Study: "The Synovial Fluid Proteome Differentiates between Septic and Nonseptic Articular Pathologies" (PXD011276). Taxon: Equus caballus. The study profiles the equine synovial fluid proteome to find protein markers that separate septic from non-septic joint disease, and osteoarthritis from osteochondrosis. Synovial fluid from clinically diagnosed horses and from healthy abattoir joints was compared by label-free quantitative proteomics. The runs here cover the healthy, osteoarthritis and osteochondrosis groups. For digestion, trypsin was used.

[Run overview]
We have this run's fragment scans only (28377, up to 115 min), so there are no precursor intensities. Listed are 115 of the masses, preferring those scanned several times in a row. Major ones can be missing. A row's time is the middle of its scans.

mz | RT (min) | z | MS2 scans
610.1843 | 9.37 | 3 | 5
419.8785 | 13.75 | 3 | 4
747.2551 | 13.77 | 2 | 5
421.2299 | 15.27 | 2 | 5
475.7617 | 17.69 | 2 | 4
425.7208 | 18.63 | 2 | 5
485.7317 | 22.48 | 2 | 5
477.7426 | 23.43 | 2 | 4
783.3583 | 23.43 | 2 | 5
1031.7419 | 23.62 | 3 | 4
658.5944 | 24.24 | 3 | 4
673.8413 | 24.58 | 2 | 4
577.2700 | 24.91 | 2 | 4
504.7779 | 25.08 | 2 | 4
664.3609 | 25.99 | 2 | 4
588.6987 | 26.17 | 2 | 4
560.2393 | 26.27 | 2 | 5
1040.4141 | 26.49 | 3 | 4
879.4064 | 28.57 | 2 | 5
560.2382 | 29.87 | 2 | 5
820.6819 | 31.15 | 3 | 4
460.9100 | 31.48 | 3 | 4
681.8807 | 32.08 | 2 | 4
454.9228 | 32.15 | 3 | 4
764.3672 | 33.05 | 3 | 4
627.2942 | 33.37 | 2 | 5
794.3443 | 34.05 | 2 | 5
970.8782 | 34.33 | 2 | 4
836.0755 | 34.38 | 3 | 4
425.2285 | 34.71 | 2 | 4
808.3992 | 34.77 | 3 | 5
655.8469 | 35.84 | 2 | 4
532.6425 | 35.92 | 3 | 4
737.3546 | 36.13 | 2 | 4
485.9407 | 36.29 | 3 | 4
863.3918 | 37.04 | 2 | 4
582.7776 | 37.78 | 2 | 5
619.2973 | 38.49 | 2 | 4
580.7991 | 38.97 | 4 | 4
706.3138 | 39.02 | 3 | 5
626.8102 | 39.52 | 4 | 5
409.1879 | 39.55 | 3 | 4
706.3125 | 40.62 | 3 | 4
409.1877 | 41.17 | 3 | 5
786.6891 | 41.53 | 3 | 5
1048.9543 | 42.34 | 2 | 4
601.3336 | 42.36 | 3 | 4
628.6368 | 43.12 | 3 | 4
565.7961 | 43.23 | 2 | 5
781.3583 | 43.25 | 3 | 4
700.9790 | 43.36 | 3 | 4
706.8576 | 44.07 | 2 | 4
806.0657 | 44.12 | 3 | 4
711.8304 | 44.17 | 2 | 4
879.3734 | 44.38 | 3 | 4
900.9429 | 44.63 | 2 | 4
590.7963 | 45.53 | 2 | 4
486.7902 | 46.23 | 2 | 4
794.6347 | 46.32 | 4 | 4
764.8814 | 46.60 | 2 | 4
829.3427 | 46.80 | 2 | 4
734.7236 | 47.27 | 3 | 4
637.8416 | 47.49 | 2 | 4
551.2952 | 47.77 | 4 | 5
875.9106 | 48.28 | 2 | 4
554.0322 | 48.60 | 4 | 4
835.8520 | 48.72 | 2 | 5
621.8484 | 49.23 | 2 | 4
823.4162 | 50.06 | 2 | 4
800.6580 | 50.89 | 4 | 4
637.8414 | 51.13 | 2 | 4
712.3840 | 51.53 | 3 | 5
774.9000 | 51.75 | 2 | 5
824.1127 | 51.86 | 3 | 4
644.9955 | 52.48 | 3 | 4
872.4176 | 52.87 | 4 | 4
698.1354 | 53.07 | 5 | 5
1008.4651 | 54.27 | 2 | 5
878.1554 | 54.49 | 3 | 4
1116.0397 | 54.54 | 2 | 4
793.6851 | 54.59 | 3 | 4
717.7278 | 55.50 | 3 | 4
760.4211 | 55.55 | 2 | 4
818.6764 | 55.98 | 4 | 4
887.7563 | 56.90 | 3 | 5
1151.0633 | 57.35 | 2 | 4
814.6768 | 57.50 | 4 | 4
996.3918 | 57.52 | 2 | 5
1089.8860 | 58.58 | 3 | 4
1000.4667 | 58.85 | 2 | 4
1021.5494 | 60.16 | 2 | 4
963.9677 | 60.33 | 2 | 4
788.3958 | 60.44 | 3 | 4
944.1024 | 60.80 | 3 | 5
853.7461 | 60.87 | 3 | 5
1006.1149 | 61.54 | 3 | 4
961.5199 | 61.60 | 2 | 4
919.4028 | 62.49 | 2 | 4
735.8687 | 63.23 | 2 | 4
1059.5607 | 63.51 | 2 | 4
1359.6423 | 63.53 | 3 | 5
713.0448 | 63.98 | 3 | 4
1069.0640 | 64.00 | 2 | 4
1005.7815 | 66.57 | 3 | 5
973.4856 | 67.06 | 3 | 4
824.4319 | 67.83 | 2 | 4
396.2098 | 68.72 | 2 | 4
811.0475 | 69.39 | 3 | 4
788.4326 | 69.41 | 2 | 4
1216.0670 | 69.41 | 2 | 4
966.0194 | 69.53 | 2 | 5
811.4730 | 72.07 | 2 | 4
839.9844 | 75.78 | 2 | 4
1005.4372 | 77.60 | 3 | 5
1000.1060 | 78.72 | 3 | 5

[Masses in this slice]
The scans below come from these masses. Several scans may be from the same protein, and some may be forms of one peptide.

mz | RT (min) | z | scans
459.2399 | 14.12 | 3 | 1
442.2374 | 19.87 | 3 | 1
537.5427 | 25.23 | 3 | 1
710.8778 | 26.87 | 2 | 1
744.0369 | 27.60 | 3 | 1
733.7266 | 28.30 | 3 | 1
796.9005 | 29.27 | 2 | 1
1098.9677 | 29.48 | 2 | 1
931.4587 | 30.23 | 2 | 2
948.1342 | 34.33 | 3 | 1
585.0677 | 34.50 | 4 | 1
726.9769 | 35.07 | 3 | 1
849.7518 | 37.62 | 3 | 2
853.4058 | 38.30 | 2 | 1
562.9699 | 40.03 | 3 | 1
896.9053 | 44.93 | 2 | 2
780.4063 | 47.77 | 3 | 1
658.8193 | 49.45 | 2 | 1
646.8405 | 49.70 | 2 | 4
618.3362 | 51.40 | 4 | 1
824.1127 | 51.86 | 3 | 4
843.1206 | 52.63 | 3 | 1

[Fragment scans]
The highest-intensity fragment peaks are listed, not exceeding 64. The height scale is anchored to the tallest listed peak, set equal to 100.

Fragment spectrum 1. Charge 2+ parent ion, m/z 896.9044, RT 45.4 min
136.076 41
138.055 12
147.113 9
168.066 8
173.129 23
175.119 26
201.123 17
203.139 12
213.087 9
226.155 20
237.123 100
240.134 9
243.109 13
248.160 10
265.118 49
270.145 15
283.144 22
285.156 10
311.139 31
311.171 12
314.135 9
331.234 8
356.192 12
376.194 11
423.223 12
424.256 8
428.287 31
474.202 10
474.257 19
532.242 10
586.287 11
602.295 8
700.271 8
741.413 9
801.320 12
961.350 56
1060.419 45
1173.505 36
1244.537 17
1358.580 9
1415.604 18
Fragment assignments: nothing assigned
Best match: none found

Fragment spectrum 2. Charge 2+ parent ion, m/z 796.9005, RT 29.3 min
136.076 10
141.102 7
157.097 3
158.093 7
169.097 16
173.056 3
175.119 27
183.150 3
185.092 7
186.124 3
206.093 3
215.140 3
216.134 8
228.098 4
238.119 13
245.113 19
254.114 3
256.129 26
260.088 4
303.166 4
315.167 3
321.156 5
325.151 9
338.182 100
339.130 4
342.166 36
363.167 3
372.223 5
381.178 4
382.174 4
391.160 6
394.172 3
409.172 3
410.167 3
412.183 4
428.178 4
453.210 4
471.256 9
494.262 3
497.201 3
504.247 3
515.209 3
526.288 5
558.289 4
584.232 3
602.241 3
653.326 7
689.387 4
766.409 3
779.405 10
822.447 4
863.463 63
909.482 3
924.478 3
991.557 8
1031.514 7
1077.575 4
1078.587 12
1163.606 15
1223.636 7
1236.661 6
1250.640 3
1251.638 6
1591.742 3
Fragment assignments: 175.12 -> y1, 338.18 -> y2, 453.21 -> y3, 653.33 -> y5, 766.41 -> y6, 863.46 -> y7, 991.56 -> y8, 1078.59 -> y9, 1236.66 -> y11, 173.06 -> b2, 260.09 -> b3, 428.18 -> b5, 515.21 -> b6, 602.24 -> b7, 158.09 -> y1-NH3, 321.16 -> y2-NH3, 339.13 -> b4-H2O, 410.17 -> b5-H2O, 497.20 -> b6-H2O, 584.23 -> b7-H2O, 141.10 -> internal-PA-CO, 157.10 -> internal-SP-CO, 169.10 -> internal-PA, 185.09 -> internal-SP, 216.13 -> internal-SK, 238.12 -> internal-SPA-H2O, 256.13 -> internal-SPA, 303.17 -> internal-SSK, 471.26 -> internal-PASSK, 526.29 -> internal-PISID, 136.08 -> imm Y
Best match: GDSPASSKPISIDYR
Match confidence: 99%
Other contenders: none in contention

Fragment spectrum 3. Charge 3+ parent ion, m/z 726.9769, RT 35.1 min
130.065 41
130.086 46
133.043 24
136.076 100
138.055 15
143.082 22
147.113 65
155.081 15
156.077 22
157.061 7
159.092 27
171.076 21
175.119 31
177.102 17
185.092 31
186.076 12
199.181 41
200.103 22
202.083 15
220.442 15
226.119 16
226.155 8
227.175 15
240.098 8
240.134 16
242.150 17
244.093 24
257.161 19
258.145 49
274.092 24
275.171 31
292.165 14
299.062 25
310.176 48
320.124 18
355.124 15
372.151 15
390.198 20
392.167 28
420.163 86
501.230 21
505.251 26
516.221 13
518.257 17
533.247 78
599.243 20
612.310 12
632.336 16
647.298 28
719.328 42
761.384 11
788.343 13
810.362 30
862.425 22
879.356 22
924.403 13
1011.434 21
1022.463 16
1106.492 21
Fragment assignments: 147.11 -> y1, 275.17 -> y2, 390.20 -> y3, 518.26 -> y4, 647.30 -> y5, 810.36 -> y6, 924.40 -> y7, 1011.43 -> y8, 420.16 -> b4, 533.25 -> b5, 719.33 -> b6, 879.36 -> b7, 130.09 -> y1-NH3, 257.16 -> y2-H2O, 258.15 -> y2-NH3, 501.23 -> y4-NH3, 516.22 -> b5-NH3, 392.17 -> a4, 505.25 -> a5, 202.08 -> internal-SN, 244.09 -> internal-QD, 372.15 -> internal-QDQ, 133.04 -> imm C(cam), 136.08 -> imm Y, 159.09 -> imm W
Best match: QD(-18.01)GHLWC(+57.02)STTSNYEQDQK
Match confidence: 75%
Other contenders: none in contention

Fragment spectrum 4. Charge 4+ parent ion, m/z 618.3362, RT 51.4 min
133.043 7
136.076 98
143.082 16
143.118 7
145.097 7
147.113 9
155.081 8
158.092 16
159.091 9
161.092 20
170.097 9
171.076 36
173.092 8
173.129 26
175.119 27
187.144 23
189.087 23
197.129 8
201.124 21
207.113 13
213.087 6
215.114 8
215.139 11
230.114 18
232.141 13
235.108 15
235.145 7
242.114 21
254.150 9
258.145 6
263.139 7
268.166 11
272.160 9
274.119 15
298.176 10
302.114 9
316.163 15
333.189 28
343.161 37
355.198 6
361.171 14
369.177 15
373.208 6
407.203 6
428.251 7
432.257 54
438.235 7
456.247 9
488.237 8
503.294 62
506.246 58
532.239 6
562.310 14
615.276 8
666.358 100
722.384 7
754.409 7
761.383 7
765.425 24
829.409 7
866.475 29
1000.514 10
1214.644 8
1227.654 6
Fragment assignments: 175.12 -> y1, 232.14 -> y2, 333.19 -> y3, 432.26 -> y4, 503.29 -> y5, 666.36 -> y6, 765.43 -> y7, 866.48 -> y8, 189.09 -> b2, 361.17 -> b4, 1227.65 -> b13, 158.09 -> y1-NH3, 215.11 -> y2-NH3, 316.16 -> y3-NH3, 171.08 -> b2-H2O, 242.11 -> b3-H2O, 343.16 -> b4-H2O, 456.25 -> b5-H2O, 161.09 -> a2, 145.10 -> internal-TA-CO, 155.08 -> internal-PG, 173.09 -> internal-TA, 173.13 -> internal-IS-CO, 187.14 -> internal-TI-CO, 197.13 -> internal-TI-H2O, 201.12 -> internal-IS, 207.11 -> internal-YA-CO, 215.14 -> internal-TI, 235.11 -> internal-YA, 235.15 -> internal-VY-CO, 254.15 -> internal-PGV, 258.15 -> internal-ISG, 263.14 -> internal-VY, 272.16 -> internal-AVT, 369.18 -> internal-PGVD, 373.21 -> internal-ATIS, 532.24 -> internal-PGVDY, 136.08 -> imm Y
Best match: STATISGLKPGVDYTITVYAVTGR
Match confidence: 90%
Other contenders: none in contention

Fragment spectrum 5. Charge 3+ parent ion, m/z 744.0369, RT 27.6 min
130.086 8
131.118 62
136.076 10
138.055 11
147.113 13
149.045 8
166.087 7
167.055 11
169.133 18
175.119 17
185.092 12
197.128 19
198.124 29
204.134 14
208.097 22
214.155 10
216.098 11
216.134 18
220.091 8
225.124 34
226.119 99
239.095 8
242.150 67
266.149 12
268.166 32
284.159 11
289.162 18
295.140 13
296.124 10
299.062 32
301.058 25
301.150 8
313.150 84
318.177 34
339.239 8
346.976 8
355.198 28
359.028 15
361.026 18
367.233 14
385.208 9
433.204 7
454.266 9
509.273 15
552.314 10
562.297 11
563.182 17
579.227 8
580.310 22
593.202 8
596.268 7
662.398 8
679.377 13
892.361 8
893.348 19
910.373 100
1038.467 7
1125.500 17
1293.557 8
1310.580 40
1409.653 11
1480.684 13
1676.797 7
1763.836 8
Fragment assignments: 147.11 -> y1, 204.13 -> y2, 318.18 -> y3, 433.20 -> y4, 596.27 -> y5, 910.37 -> y8, 1038.47 -> y9, 1125.50 -> y10, 1310.58 -> y12, 1409.65 -> y13, 1480.68 -> y14, 1676.80 -> y16, 1763.84 -> y17, 242.15 -> b2, 130.09 -> y1-NH3, 301.15 -> y3-NH3, 892.36 -> y8-H2O, 893.35 -> y8-NH3, 1293.56 -> y12-NH3, 225.12 -> b2-NH3, 214.16 -> a2, 266.15 -> internal-SPV-H2O, 268.17 -> internal-PVA, 284.16 -> internal-SPV, 295.14 -> internal-PQS-H2O, 313.15 -> internal-PQS, 355.20 -> internal-SPVA, 367.23 -> internal-PVAV, 509.27 -> internal-PQSPV, 552.31 -> internal-PVAVGQ, 580.31 -> internal-PQSPVA, 593.20 -> internal-PGC(+57.02)YD, 136.08 -> imm Y
Best match: IQPQSPVAVGQSKPGC(+57.02)YDNGK
Match confidence: 99%
Other contenders: none in contention

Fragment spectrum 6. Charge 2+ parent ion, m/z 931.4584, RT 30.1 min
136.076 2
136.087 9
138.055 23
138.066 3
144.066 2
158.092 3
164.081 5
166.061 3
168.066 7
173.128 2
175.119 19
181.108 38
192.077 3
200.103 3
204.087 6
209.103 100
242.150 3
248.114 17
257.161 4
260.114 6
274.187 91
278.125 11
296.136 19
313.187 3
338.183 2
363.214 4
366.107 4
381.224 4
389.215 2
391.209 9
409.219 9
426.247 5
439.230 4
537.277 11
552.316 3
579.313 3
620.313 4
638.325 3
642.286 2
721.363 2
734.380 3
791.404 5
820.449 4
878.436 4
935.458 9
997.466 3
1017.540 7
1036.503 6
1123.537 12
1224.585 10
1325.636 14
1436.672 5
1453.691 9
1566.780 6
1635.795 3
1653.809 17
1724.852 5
Fragment assignments: 175.12 -> y1, 274.19 -> y2, 389.22 -> y3, 734.38 -> y6, 791.40 -> y7, 878.44 -> y8, 935.46 -> y9, 1036.50 -> y10, 1123.54 -> y11, 1224.59 -> y12, 1325.64 -> y13, 1453.69 -> y14, 1566.78 -> y15, 1653.81 -> y16, 1724.85 -> y17, 209.10 -> b2, 296.14 -> b3, 409.22 -> b4, 537.28 -> b5, 638.33 -> b6, 158.09 -> y1-NH3, 257.16 -> y2-NH3, 1436.67 -> y14-NH3, 1635.80 -> y16-H2O, 278.13 -> b3-H2O, 391.21 -> b4-H2O, 620.31 -> b6-H2O, 721.36 -> b7-H2O, 181.11 -> a2, 381.22 -> a4, 242.15 -> internal-LQ
Best match: HASLQTTSTGSGPFTDVR
Match confidence: 99%
Other contenders: none in contention

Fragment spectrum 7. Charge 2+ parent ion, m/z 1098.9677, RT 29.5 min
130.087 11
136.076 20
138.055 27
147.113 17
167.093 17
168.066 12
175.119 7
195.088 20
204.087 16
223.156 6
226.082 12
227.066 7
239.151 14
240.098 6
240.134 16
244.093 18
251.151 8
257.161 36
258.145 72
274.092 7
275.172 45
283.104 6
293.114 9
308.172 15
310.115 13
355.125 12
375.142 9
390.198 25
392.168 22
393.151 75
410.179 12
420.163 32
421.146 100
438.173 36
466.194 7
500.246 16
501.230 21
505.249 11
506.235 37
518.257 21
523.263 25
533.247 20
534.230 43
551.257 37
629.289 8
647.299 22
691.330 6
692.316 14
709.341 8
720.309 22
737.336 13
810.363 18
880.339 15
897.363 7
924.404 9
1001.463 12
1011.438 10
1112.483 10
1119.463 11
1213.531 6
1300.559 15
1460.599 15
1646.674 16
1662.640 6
Fragment assignments: 147.11 -> y1, 275.17 -> y2, 390.20 -> y3, 518.26 -> y4, 647.30 -> y5, 810.36 -> y6, 924.40 -> y7, 1011.44 -> y8, 1112.48 -> y9, 1213.53 -> y10, 1300.56 -> y11, 1460.60 -> y12, 1646.67 -> y13, 244.09 -> b2, 438.17 -> b4, 551.26 -> b5, 737.34 -> b6, 897.36 -> b7, 130.09 -> y1-NH3, 257.16 -> y2-H2O, 258.15 -> y2-NH3, 500.25 -> y4-H2O, 501.23 -> y4-NH3, 629.29 -> y5-H2O, 226.08 -> b2-H2O, 227.07 -> b2-NH3, 283.10 -> b3-H2O, 420.16 -> b4-H2O, 421.15 -> b4-NH3, 533.25 -> b5-H2O, 534.23 -> b5-NH3, 720.31 -> b6-NH3, 880.34 -> b7-NH3, 1662.64 -> b14-NH3, 410.18 -> a4, 523.26 -> a5, 709.34 -> a6, 167.09 -> internal-GH-CO, 195.09 -> internal-GH, 223.16 -> internal-HL-CO, 251.15 -> internal-HL, 293.11 -> internal-YE, 308.17 -> internal-GHL, 310.12 -> internal-DGH, 466.19 -> internal-TSNY, 136.08 -> imm Y
Best match: QDGHLWC(+57.02)STTSNYEQDQK
Match confidence: 99%
Other contenders: none in contention

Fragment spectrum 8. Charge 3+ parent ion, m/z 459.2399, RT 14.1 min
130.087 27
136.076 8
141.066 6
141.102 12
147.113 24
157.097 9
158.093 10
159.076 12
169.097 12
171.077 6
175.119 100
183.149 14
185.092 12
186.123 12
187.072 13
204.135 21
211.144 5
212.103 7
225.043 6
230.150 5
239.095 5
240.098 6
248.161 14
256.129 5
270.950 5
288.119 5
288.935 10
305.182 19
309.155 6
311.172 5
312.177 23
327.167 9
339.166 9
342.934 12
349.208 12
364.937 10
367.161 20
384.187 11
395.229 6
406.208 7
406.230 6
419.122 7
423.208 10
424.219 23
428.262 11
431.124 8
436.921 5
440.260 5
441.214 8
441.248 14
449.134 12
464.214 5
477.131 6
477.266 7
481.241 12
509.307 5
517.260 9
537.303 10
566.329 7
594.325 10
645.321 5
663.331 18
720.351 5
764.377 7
Fragment assignments: 147.11 -> y1, 248.16 -> y2, 349.21 -> y3, 477.27 -> y4, 663.33 -> y6, 764.38 -> y7, 187.07 -> b1, 130.09 -> y1-NH3, 230.15 -> y2-H2O, 645.32 -> y6-H2O, 384.19 -> b3-H2O, 481.24 -> b4-H2O, 594.33 -> b5-H2O, 159.08 -> a1, 288.12 -> internal-TGE
Best match: (+57.02)-ESKPLTGEQTTK
Match confidence: 70%
Other contenders: none in contention

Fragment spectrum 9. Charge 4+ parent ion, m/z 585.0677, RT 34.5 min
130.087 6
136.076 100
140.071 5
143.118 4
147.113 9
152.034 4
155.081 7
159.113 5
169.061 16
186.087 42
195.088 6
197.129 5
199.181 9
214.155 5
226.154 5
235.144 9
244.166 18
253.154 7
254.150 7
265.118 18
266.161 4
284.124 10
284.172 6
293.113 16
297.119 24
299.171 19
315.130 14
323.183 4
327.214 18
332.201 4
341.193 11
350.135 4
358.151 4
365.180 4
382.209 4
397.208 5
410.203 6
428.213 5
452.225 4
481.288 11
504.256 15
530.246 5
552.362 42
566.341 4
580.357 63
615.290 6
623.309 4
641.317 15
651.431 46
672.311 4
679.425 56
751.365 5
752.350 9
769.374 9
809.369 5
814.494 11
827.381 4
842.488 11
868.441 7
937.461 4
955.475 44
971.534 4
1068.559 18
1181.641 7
Fragment assignments: 147.11 -> y1, 284.17 -> y2, 341.19 -> y3, 504.26 -> y4, 641.32 -> y5, 769.37 -> y6, 868.44 -> y7, 955.48 -> y8, 1068.56 -> y9, 1181.64 -> y10, 327.21 -> b3, 481.29 -> b5, 580.36 -> b6, 679.43 -> b7, 842.49 -> b8, 971.53 -> b9, 130.09 -> y1-NH3, 266.16 -> y2-H2O, 323.18 -> y3-H2O, 752.35 -> y6-NH3, 937.46 -> y8-H2O, 143.12 -> a2, 552.36 -> a6, 651.43 -> a7, 814.49 -> a8, 155.08 -> internal-PG, 186.09 -> internal-GQ, 195.09 -> internal-GH, 254.15 -> internal-PGV, 265.12 -> internal-YE-CO, 293.11 -> internal-YE, 297.12 -> internal-EGQ-H2O, 299.17 -> internal-GQL, 315.13 -> internal-EGQ, 350.14 -> internal-YEG, 358.15 -> internal-HYG, 428.21 -> internal-EGQL, 452.23 -> internal-SVQH, 136.08 -> imm Y
Best match: GLRPGVVYEGQLISVQHYGHK
Match confidence: 99%
Other contenders: none in contention

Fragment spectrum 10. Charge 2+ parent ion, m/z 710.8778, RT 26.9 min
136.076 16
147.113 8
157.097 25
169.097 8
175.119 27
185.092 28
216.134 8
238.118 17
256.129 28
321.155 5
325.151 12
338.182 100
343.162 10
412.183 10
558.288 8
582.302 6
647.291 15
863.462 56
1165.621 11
Against scan 2, the neutral mass is about 172.05 Da lighter. Shared peaks include that scan's y1, y2 and y7. Moved by the same mass: that scan's b5 to 256.13 (b3 here), b6 to 343.16 (b4 here).
Fragment assignments: 175.12 -> y1, 338.18 -> y2, 863.46 -> y7, 1165.62 -> y10, 185.09 -> b2, 256.13 -> b3, 343.16 -> b4, 558.29 -> b6, 321.16 -> y2-NH3, 238.12 -> b3-H2O, 325.15 -> b4-H2O, 412.18 -> b5-H2O, 157.10 -> a2, 169.10 -> internal-PA, 216.13 -> internal-SK, 136.08 -> imm Y
Best match: SPASSKPISIDYR
Match confidence: 99%
Other contenders: none in contention

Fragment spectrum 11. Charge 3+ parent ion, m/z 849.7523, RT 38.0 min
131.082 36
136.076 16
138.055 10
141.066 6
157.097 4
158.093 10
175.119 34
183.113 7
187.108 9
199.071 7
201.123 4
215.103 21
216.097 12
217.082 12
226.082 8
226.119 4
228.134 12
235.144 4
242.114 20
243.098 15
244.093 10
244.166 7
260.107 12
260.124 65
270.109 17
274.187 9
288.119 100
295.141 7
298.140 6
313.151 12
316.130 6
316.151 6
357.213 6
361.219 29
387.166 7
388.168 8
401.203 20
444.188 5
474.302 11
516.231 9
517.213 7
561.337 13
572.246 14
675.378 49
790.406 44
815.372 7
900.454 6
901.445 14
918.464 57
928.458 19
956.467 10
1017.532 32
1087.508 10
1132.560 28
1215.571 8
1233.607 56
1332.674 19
Fragment assignments: 175.12 -> y1, 274.19 -> y2, 361.22 -> y3, 474.30 -> y4, 561.34 -> y5, 675.38 -> y6, 790.41 -> y7, 918.46 -> y8, 1017.53 -> y9, 1132.56 -> y10, 1233.61 -> y11, 1332.67 -> y12, 288.12 -> b2, 401.20 -> b3, 516.23 -> b4, 956.47 -> b8, 1087.51 -> b9, 1215.57 -> b10, 158.09 -> y1-NH3, 900.45 -> y8-H2O, 901.45 -> y8-NH3, 270.11 -> b2-H2O, 131.08 -> a1, 260.12 -> a2, 183.11 -> internal-VT-H2O, 187.11 -> internal-SV, 199.07 -> internal-TD-H2O, 201.12 -> internal-VT, 215.10 -> internal-DV, 216.10 -> internal-SQ, 217.08 -> internal-TD, 228.13 -> internal-QV, 244.09 -> internal-QD, 260.11 -> internal-QM, 295.14 -> internal-PSQ-H2O, 298.14 -> internal-VTD-H2O, 313.15 -> internal-PSQ, 316.15 -> internal-VTD, 357.21 -> internal-IDK, 388.17 -> internal-QMQ, 444.19 -> internal-PSQM, 572.25 -> internal-PSQMQ
Best match: (+57.02)-TEIDKPSQMQVTDVQDNSISVR
Match confidence: 75%
Other contenders: none in contention

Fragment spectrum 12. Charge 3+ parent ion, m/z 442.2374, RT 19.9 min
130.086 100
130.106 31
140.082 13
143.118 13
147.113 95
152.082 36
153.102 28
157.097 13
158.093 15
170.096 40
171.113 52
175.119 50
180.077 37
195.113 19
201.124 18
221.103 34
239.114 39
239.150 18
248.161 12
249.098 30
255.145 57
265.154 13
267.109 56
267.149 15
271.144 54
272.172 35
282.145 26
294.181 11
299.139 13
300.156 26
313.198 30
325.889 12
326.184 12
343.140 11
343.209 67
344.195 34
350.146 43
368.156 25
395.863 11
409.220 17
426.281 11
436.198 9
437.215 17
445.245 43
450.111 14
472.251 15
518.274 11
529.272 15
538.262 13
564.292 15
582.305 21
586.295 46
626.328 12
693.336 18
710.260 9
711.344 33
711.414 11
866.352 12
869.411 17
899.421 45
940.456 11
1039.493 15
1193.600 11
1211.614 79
Fragment assignments: 175.12 -> y1, 272.17 -> y2, 343.21 -> y3, 472.25 -> y4, 529.27 -> y5, 586.30 -> y6, 899.42 -> y9, 1211.61 -> y12, 171.11 -> b2, 426.28 -> b4, 158.09 -> y1-NH3, 255.15 -> y2-NH3, 326.18 -> y3-NH3, 1193.60 -> y12-H2O, 153.10 -> b2-H2O, 143.12 -> a2, 313.20 -> internal-GVR
Best match: LGVRPSQ(+0.98)GGEAPR
Match confidence: 95%
Other contenders: none in contention

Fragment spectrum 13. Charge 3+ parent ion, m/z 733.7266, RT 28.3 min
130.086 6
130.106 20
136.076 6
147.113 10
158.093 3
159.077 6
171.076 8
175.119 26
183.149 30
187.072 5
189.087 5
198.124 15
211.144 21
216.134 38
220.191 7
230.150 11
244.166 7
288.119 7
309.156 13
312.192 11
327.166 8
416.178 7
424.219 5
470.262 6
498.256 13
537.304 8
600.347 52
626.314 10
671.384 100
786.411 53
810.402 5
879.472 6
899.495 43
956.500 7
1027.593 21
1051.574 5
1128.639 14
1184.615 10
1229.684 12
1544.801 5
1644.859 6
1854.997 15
Fragment assignments: 175.12 -> y1, 600.35 -> y5, 671.38 -> y6, 786.41 -> y7, 899.50 -> y8, 1027.59 -> y9, 1128.64 -> y10, 1229.68 -> y11, 1644.86 -> y15, 879.47 -> y16 2+, 1855.00 -> y17, 158.09 -> y1-NH3, 327.17 -> b3-H2O, 424.22 -> b4-H2O, 537.30 -> b5-H2O, 189.09 -> a2, 159.08 -> internal-TG, 183.15 -> internal-PL-CO, 187.07 -> internal-GE, 198.12 -> internal-SK-H2O, 211.14 -> internal-PL, 216.13 -> internal-SK, 230.15 -> internal-TK, 288.12 -> internal-TGE, 312.19 -> internal-PLT, 416.18 -> internal-TGEQ, 498.26 -> internal-PLTGE, 626.31 -> internal-PLTGEQ
Best match: ESKPLTGEQTTKLDAPTNLR
Match confidence: 99%
Other contenders: none in contention

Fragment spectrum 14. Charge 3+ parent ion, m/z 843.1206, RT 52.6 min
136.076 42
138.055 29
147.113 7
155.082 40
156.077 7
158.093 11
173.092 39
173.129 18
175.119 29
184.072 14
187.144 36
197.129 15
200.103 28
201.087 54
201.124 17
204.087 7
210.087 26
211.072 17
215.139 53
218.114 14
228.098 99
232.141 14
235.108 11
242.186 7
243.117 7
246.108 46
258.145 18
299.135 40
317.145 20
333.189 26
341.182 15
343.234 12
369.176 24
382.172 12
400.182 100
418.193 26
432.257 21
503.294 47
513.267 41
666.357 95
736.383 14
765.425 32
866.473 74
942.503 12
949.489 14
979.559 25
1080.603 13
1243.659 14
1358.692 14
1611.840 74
Against scan 4, the neutral mass is about 57.02 Da heavier. Shared peaks include that scan's y1, y2, y3, y4, y5, y6, y7 and y8. Moved by the same mass: that scan's b2 to 246.11, b4 to 418.19.
Fragment assignments: 175.12 -> y1, 232.14 -> y2, 333.19 -> y3, 432.26 -> y4, 503.29 -> y5, 666.36 -> y6, 765.43 -> y7, 866.47 -> y8, 979.56 -> y9, 1080.60 -> y10, 1243.66 -> y11, 1358.69 -> y12, 1611.84 -> y15, 246.11 -> b2, 317.15 -> b3, 418.19 -> b4, 158.09 -> y1-NH3, 228.10 -> b2-H2O, 299.14 -> b3-H2O, 400.18 -> b4-H2O, 513.27 -> b5-H2O, 218.11 -> a2, 155.08 -> internal-PG, 173.09 -> internal-TA, 173.13 -> internal-IS-CO, 187.14 -> internal-TI-CO, 197.13 -> internal-TI-H2O, 201.12 -> internal-IS, 215.14 -> internal-TI, 235.11 -> internal-YA, 242.19 -> internal-LK, 258.15 -> internal-ISG, 369.18 -> internal-PGVD, 136.08 -> imm Y
Best match: (+57.02)-STATISGLKPGVDYTITVYAVTGR
Match confidence: 75%
Other contenders: none in contention

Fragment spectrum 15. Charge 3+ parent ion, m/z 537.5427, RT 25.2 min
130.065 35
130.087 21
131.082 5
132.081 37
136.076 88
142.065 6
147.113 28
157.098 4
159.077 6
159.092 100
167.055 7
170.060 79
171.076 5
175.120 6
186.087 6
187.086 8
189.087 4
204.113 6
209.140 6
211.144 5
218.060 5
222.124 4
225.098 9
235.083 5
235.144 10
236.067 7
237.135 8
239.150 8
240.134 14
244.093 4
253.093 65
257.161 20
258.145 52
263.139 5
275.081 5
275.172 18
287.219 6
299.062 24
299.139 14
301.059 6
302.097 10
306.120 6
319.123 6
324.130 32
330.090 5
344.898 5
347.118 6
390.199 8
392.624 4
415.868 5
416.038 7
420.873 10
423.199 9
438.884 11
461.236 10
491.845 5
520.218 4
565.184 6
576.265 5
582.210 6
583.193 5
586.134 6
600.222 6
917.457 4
Fragment assignments: 147.11 -> y1, 275.17 -> y2, 390.20 -> y3, 461.24 -> y4, 600.22 -> y5, 347.12 -> b2, 130.09 -> y1-NH3, 257.16 -> y2-H2O, 258.15 -> y2-NH3, 582.21 -> y5-H2O, 583.19 -> y5-NH3, 319.12 -> a2, 136.08 -> imm Y, 159.09 -> imm W
Best match: WC(+57.02)GTTQNYDADQK and an aluminium ion in place of three protons (+23.958 Da), position not fixed by the fragments
Match confidence: 90%
Other contenders: none in contention

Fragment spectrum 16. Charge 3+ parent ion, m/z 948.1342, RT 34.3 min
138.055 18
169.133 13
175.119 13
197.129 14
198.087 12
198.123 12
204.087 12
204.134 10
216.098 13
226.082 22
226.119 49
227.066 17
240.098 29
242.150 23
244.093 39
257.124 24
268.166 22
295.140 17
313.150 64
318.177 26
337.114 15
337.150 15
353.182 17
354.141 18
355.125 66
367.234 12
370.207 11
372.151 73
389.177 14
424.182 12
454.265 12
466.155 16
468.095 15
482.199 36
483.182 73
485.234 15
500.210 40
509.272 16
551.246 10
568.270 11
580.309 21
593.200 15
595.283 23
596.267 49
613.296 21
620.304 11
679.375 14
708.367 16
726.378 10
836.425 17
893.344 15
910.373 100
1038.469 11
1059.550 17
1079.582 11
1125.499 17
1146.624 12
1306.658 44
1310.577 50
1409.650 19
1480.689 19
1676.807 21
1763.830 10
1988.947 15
Against scan 5, the neutral mass is about 612.29 Da heavier. The peaks in common include scan 5's y8, y9, y10, y12, y13, y14, y16 and y17.
Fragment assignments: 204.13 -> y2, 318.18 -> y3, 596.27 -> y5, 910.37 -> y8, 1038.47 -> y9, 1125.50 -> y10, 1310.58 -> y12, 1409.65 -> y13, 1480.69 -> y14, 1676.81 -> y16, 1763.83 -> y17, 1988.95 -> y19, 244.09 -> b2, 372.15 -> b3, 500.21 -> b4, 613.30 -> b5, 726.38 -> b6, 893.34 -> y8-NH3, 226.08 -> b2-H2O, 227.07 -> b2-NH3, 354.14 -> b3-H2O, 355.13 -> b3-NH3, 482.20 -> b4-H2O, 483.18 -> b4-NH3, 595.28 -> b5-H2O, 708.37 -> b6-H2O, 836.43 -> b7-H2O, 216.10 -> a2, 169.13 -> internal-PV-CO, 197.13 -> internal-PV, 198.12 -> internal-QP-CO, 226.12 -> internal-QP, 242.15 -> internal-QI, 257.12 -> internal-QQ, 268.17 -> internal-PVA, 295.14 -> internal-PQS-H2O, 313.15 -> internal-PQS, 367.23 -> internal-PVAV, 370.21 -> internal-QQI, 485.23 -> internal-DQQI, 509.27 -> internal-PQSPV, 580.31 -> internal-PQSPVA, 593.20 -> internal-PGC(+57.02)YD
Best match: QDQQIIQPQSPVAVGQSKPGC(+57.02)YDNGK
Match confidence: 99%
Other contenders: none in contention

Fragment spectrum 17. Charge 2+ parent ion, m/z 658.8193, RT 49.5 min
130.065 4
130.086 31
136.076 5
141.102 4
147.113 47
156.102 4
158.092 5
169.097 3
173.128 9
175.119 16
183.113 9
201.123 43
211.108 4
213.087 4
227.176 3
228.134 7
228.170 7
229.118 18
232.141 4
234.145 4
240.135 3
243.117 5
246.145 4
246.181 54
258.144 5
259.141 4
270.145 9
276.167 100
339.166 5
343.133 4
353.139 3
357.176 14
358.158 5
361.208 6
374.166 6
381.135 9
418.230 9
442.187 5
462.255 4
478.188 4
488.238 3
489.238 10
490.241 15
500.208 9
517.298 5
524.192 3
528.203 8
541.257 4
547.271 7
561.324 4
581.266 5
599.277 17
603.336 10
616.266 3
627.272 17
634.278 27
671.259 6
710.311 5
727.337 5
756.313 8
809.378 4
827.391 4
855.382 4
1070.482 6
Fragment assignments: 147.11 -> y1, 246.18 -> y2, 361.21 -> y3, 462.26 -> y4, 561.32 -> y5, 381.14 -> b3, 528.20 -> b4, 627.27 -> b5, 756.31 -> b6, 855.38 -> b7, 130.09 -> y1-NH3, 228.17 -> y2-H2O, 353.14 -> a3, 500.21 -> a4, 599.28 -> a5, 827.39 -> a7
Best match: DLQFVEVTDVK plus an aluminium ion in place of three protons (+23.958 Da), site not determined
Match confidence: 90%
Other contenders: none in contention

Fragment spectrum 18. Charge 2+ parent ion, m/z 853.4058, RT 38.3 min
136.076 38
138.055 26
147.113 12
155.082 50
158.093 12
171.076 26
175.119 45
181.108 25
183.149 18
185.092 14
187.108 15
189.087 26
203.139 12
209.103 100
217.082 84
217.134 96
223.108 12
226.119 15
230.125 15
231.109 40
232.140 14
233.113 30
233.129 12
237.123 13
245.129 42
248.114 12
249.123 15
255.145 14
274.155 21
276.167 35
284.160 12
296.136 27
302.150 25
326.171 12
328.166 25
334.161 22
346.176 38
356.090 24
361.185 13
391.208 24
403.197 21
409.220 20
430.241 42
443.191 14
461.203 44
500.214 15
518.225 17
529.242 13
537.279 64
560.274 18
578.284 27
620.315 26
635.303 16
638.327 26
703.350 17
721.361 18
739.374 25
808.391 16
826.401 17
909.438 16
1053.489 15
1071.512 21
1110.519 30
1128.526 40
Compared with scan 6, this peptide measures about 156.11 Da lighter. Recurring here: that scan's b2, b3, b4, b5 and b6. Shifted by that mass: scan 6's y3 to 233.11 (y2 here), y6 to 578.28 (y5 here), y7 to 635.30 (y6 here).
Fragment assignments: 233.11 -> y2, 334.16 -> y3, 578.28 -> y5, 635.30 -> y6, 209.10 -> b2, 296.14 -> b3, 409.22 -> b4, 537.28 -> b5, 638.33 -> b6, 739.37 -> b7, 826.40 -> b8, 1071.51 -> b11, 1128.53 -> b12, 560.27 -> y5-H2O, 391.21 -> b4-H2O, 620.32 -> b6-H2O, 721.36 -> b7-H2O, 808.39 -> b8-H2O, 909.44 -> b9-H2O, 1053.49 -> b11-H2O, 1110.52 -> b12-H2O, 181.11 -> a2, 302.15 -> internal-GPF, 328.17 -> internal-PFT-H2O, 346.18 -> internal-PFT, 403.20 -> internal-GPFT, 461.20 -> internal-PFTD
Best match: HASLQTTSTGSGPFTDV
Match confidence: 99%
Other contenders: none in contention

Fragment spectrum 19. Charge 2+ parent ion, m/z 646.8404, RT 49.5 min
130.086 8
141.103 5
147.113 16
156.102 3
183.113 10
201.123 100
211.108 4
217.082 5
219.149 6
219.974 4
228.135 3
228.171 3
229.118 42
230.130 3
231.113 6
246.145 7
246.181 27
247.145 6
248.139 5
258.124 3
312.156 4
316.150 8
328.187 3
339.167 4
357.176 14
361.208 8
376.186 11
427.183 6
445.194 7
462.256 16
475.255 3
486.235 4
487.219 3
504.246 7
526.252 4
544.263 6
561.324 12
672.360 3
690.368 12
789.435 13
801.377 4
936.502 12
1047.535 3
Compared with scan 17, this peptide measures about 23.96 Da lighter. Recurring here: scan 17's y1, y2, y3, y4 and y5. Shifted by that mass: that scan's b3 to 357.18, b4 to 504.25.
Fragment assignments: 147.11 -> y1, 246.18 -> y2, 361.21 -> y3, 462.26 -> y4, 561.32 -> y5, 690.37 -> y6, 789.44 -> y7, 936.50 -> y8, 229.12 -> b2, 357.18 -> b3, 504.25 -> b4, 130.09 -> y1-NH3, 228.17 -> y2-H2O, 672.36 -> y6-H2O, 1047.54 -> y9-NH3, 211.11 -> b2-H2O, 339.17 -> b3-H2O, 486.24 -> b4-H2O, 487.22 -> b4-NH3, 201.12 -> a2, 217.08 -> internal-TD, 219.15 -> internal-FV-CO, 247.15 -> internal-FV, 316.15 -> internal-VTD, 328.19 -> internal-VEV, 376.19 -> internal-FVE, 445.19 -> internal-EVTD, 475.26 -> internal-FVEV
Best match: DLQFVEVTDVK
Match confidence: 99%
Other contenders: none in contention

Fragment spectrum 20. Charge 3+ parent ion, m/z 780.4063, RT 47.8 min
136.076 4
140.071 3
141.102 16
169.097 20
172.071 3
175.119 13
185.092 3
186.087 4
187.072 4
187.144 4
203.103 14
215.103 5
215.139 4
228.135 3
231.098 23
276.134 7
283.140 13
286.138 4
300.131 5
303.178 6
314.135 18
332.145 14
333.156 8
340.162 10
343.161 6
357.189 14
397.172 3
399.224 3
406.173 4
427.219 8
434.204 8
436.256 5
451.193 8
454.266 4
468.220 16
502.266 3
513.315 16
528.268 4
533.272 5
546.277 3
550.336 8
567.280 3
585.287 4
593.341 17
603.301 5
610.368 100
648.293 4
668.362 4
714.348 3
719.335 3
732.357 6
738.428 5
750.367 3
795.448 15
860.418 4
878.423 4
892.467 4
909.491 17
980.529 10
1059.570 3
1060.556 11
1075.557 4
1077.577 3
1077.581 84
Fragment assignments: 175.12 -> y1, 303.18 -> y2, 513.32 -> y4, 610.37 -> y5, 738.43 -> y6, 795.45 -> y7, 909.49 -> y8, 980.53 -> y9, 1077.58 -> y10, 231.10 -> b2, 332.15 -> b3, 546.28 -> b5, 603.30 -> b6, 750.37 -> b7, 878.42 -> b8, 593.34 -> y5-NH3, 892.47 -> y8-NH3, 1060.56 -> y10-NH3, 314.14 -> b3-H2O, 427.22 -> b4-H2O, 528.27 -> b5-H2O, 585.29 -> b6-H2O, 732.36 -> b7-H2O, 860.42 -> b8-H2O, 203.10 -> a2, 141.10 -> internal-PA-CO, 169.10 -> internal-PA, 172.07 -> internal-NG, 186.09 -> internal-AN, 187.07 -> internal-DA, 187.14 -> internal-TI-CO, 215.10 -> internal-VD, 215.14 -> internal-TI, 228.14 -> internal-QV, 276.13 -> internal-FQ, 283.14 -> internal-PAN, 286.14 -> internal-VDA, 300.13 -> internal-NGQ, 333.16 -> internal-GFQ, 340.16 -> internal-PANG, 343.16 -> internal-QVD, 434.20 -> internal-TGFQ, 436.26 -> internal-QPPI, 468.22 -> internal-PANGQ
Best match: TETITGFQVDAVPANGQPPIQR
Match confidence: 99%
Other contenders: none in contention

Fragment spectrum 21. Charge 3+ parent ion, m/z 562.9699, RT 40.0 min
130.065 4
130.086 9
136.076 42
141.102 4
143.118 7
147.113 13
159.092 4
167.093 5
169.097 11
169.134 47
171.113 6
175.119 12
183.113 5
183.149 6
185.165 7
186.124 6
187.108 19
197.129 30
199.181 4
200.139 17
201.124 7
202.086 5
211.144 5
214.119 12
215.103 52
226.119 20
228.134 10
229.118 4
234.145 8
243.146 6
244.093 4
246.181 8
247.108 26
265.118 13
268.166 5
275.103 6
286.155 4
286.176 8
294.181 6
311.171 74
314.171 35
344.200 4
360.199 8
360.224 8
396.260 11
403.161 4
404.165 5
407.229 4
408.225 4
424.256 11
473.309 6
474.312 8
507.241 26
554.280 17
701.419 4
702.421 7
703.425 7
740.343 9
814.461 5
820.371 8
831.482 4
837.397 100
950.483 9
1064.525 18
Fragment assignments: 175.12 -> y1, 360.20 -> y3, 554.28 -> y4, 740.34 -> y6, 837.40 -> y7, 950.48 -> y8, 1064.53 -> y9, 215.10 -> b2, 314.17 -> b3, 286.16 -> y2-NH3, 820.37 -> y7-NH3, 187.11 -> a2, 286.18 -> a3, 268.17 -> internal-LPG, 311.17 -> internal-PVN, 424.26 -> internal-LPVN
Best match: VDVLPVNLPGEH(+57.02)GQR
Match confidence: 75%
Other contenders: none in contention

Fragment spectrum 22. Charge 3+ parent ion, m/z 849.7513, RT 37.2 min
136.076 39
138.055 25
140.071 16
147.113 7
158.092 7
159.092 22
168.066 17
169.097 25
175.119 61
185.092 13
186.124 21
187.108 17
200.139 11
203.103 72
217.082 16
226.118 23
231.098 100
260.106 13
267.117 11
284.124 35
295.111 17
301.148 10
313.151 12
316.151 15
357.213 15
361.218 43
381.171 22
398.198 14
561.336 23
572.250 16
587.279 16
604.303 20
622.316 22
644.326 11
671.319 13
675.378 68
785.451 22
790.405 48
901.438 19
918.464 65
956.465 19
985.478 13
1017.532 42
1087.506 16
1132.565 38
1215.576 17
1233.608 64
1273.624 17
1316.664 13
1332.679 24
Fragment assignments: 175.12 -> y1, 361.22 -> y3, 561.34 -> y5, 675.38 -> y6, 790.41 -> y7, 918.46 -> y8, 1017.53 -> y9, 1132.57 -> y10, 1233.61 -> y11, 1332.68 -> y12, 231.10 -> b2, 644.33 -> b5, 956.47 -> b8, 1087.51 -> b9, 1215.58 -> b10, 158.09 -> y1-NH3, 901.44 -> y8-NH3, 203.10 -> a2, 169.10 -> internal-SV-H2O, 185.09 -> internal-PS, 187.11 -> internal-SV, 217.08 -> internal-TD, 260.11 -> internal-QM, 301.15 -> internal-DK(+57.02), 313.15 -> internal-PSQ, 316.15 -> internal-VTD, 572.25 -> internal-PSQMQ, 671.32 -> internal-PSQMQV
Best match: TEIDK(+57.02)PSQMQVTDVQDNSISVR
Match confidence: 50%
Other contenders: TEID(+57.02)KPSQMQVTDVQDNSISVR [20%]
Positional isomers that this scan does not fully resolve.

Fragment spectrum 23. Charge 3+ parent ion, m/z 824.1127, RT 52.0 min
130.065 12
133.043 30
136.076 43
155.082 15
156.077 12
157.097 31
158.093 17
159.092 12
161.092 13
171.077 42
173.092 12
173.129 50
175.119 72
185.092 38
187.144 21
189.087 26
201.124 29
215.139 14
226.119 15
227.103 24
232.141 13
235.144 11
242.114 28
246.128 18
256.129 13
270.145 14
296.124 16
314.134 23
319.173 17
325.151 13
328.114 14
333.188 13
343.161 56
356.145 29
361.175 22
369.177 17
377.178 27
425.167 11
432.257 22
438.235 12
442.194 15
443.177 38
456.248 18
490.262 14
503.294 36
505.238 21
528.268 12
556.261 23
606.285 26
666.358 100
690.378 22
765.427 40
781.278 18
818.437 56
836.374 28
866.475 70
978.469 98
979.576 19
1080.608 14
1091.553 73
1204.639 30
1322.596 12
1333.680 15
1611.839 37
The same neutral mass as scan 4, in a different charge state. The peaks in common include scan 4's y1, y2, y3, y4, y5, y6, y7 and y8.
Fragment assignments: 175.12 -> y1, 232.14 -> y2, 333.19 -> y3, 432.26 -> y4, 503.29 -> y5, 666.36 -> y6, 765.43 -> y7, 866.48 -> y8, 1080.61 -> y10, 1611.84 -> y15, 189.09 -> b2, 361.18 -> b4, 158.09 -> y1-NH3, 171.08 -> b2-H2O, 242.11 -> b3-H2O, 343.16 -> b4-H2O, 456.25 -> b5-H2O, 161.09 -> a2, 818.44 -> precursor-NH3 3+, 155.08 -> internal-PG, 157.10 -> internal-GV, 173.09 -> internal-TA, 173.13 -> internal-IS-CO, 187.14 -> internal-TI-CO, 201.12 -> internal-IS, 215.14 -> internal-TI, 369.18 -> internal-PGVD, 136.08 -> imm Y
Best match: STATISGLKPGVDYTITVYAVTGR
Match confidence: 99%
Other contenders: none in contention

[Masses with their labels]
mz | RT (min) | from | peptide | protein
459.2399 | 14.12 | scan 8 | (+57.02)-ESKPLTGEQTTK (uncertain) | FN1, if the peptide is right
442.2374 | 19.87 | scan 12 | LGVRPSQ(+0.98)GGEAPR | FN1
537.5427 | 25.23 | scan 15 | WC(+57.02)GTTQNYDADQK with an aluminium ion in place of three protons (+23.958 Da); the site is not settled | FN1
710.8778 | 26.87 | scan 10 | SPASSKPISIDYR | FN1
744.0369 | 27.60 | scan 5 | IQPQSPVAVGQSKPGC(+57.02)YDNGK | FN1
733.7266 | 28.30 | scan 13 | ESKPLTGEQTTKLDAPTNLR | FN1
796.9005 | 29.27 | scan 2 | GDSPASSKPISIDYR | FN1
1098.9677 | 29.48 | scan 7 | QDGHLWC(+57.02)STTSNYEQDQK | FN1
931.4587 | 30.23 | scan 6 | HASLQTTSTGSGPFTDVR | FN1
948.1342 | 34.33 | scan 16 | QDQQIIQPQSPVAVGQSKPGC(+57.02)YDNGK | FN1
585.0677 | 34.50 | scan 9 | GLRPGVVYEGQLISVQHYGHK | FN1
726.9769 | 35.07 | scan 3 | QD(-18.01)GHLWC(+57.02)STTSNYEQDQK (uncertain) | FN1, if the peptide is right
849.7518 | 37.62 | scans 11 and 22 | (+57.02)-TEIDKPSQMQVTDVQDNSISVR (uncertain) | FN1, if the peptide is right
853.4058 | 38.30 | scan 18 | HASLQTTSTGSGPFTDV | FN1
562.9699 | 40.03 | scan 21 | VDVLPVNLPGEH(+57.02)GQR (uncertain) | FN1, if the peptide is right
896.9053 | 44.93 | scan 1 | not assigned | -
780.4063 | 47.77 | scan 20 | TETITGFQVDAVPANGQPPIQR | FN1
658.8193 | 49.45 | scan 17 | DLQFVEVTDVK, carrying an aluminium ion in place of three protons (+23.958 Da) at an undetermined site | FN1
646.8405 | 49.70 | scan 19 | DLQFVEVTDVK | FN1
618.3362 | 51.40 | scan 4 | STATISGLKPGVDYTITVYAVTGR | FN1
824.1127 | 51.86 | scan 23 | STATISGLKPGVDYTITVYAVTGR | FN1
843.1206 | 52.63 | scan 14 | (+57.02)-STATISGLKPGVDYTITVYAVTGR (uncertain) | FN1, if the peptide is right

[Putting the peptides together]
- Scans 2, 4, 5, 6, 7, 9, 10, 12, 13, 15, 16, 17, 18, 19, 20 and 23: 14 peptides of Fibronectin (FN1, Q28377). These scans cover residues 32-57, 273-290, 380-397, 445-457, 670-690, 912-922, 985-1004, 1117-1129, 1592-1630 and 1929-1950 of its 2477 residues. Scans 3, 8, 11, 14, 21 and 22 may belong here too.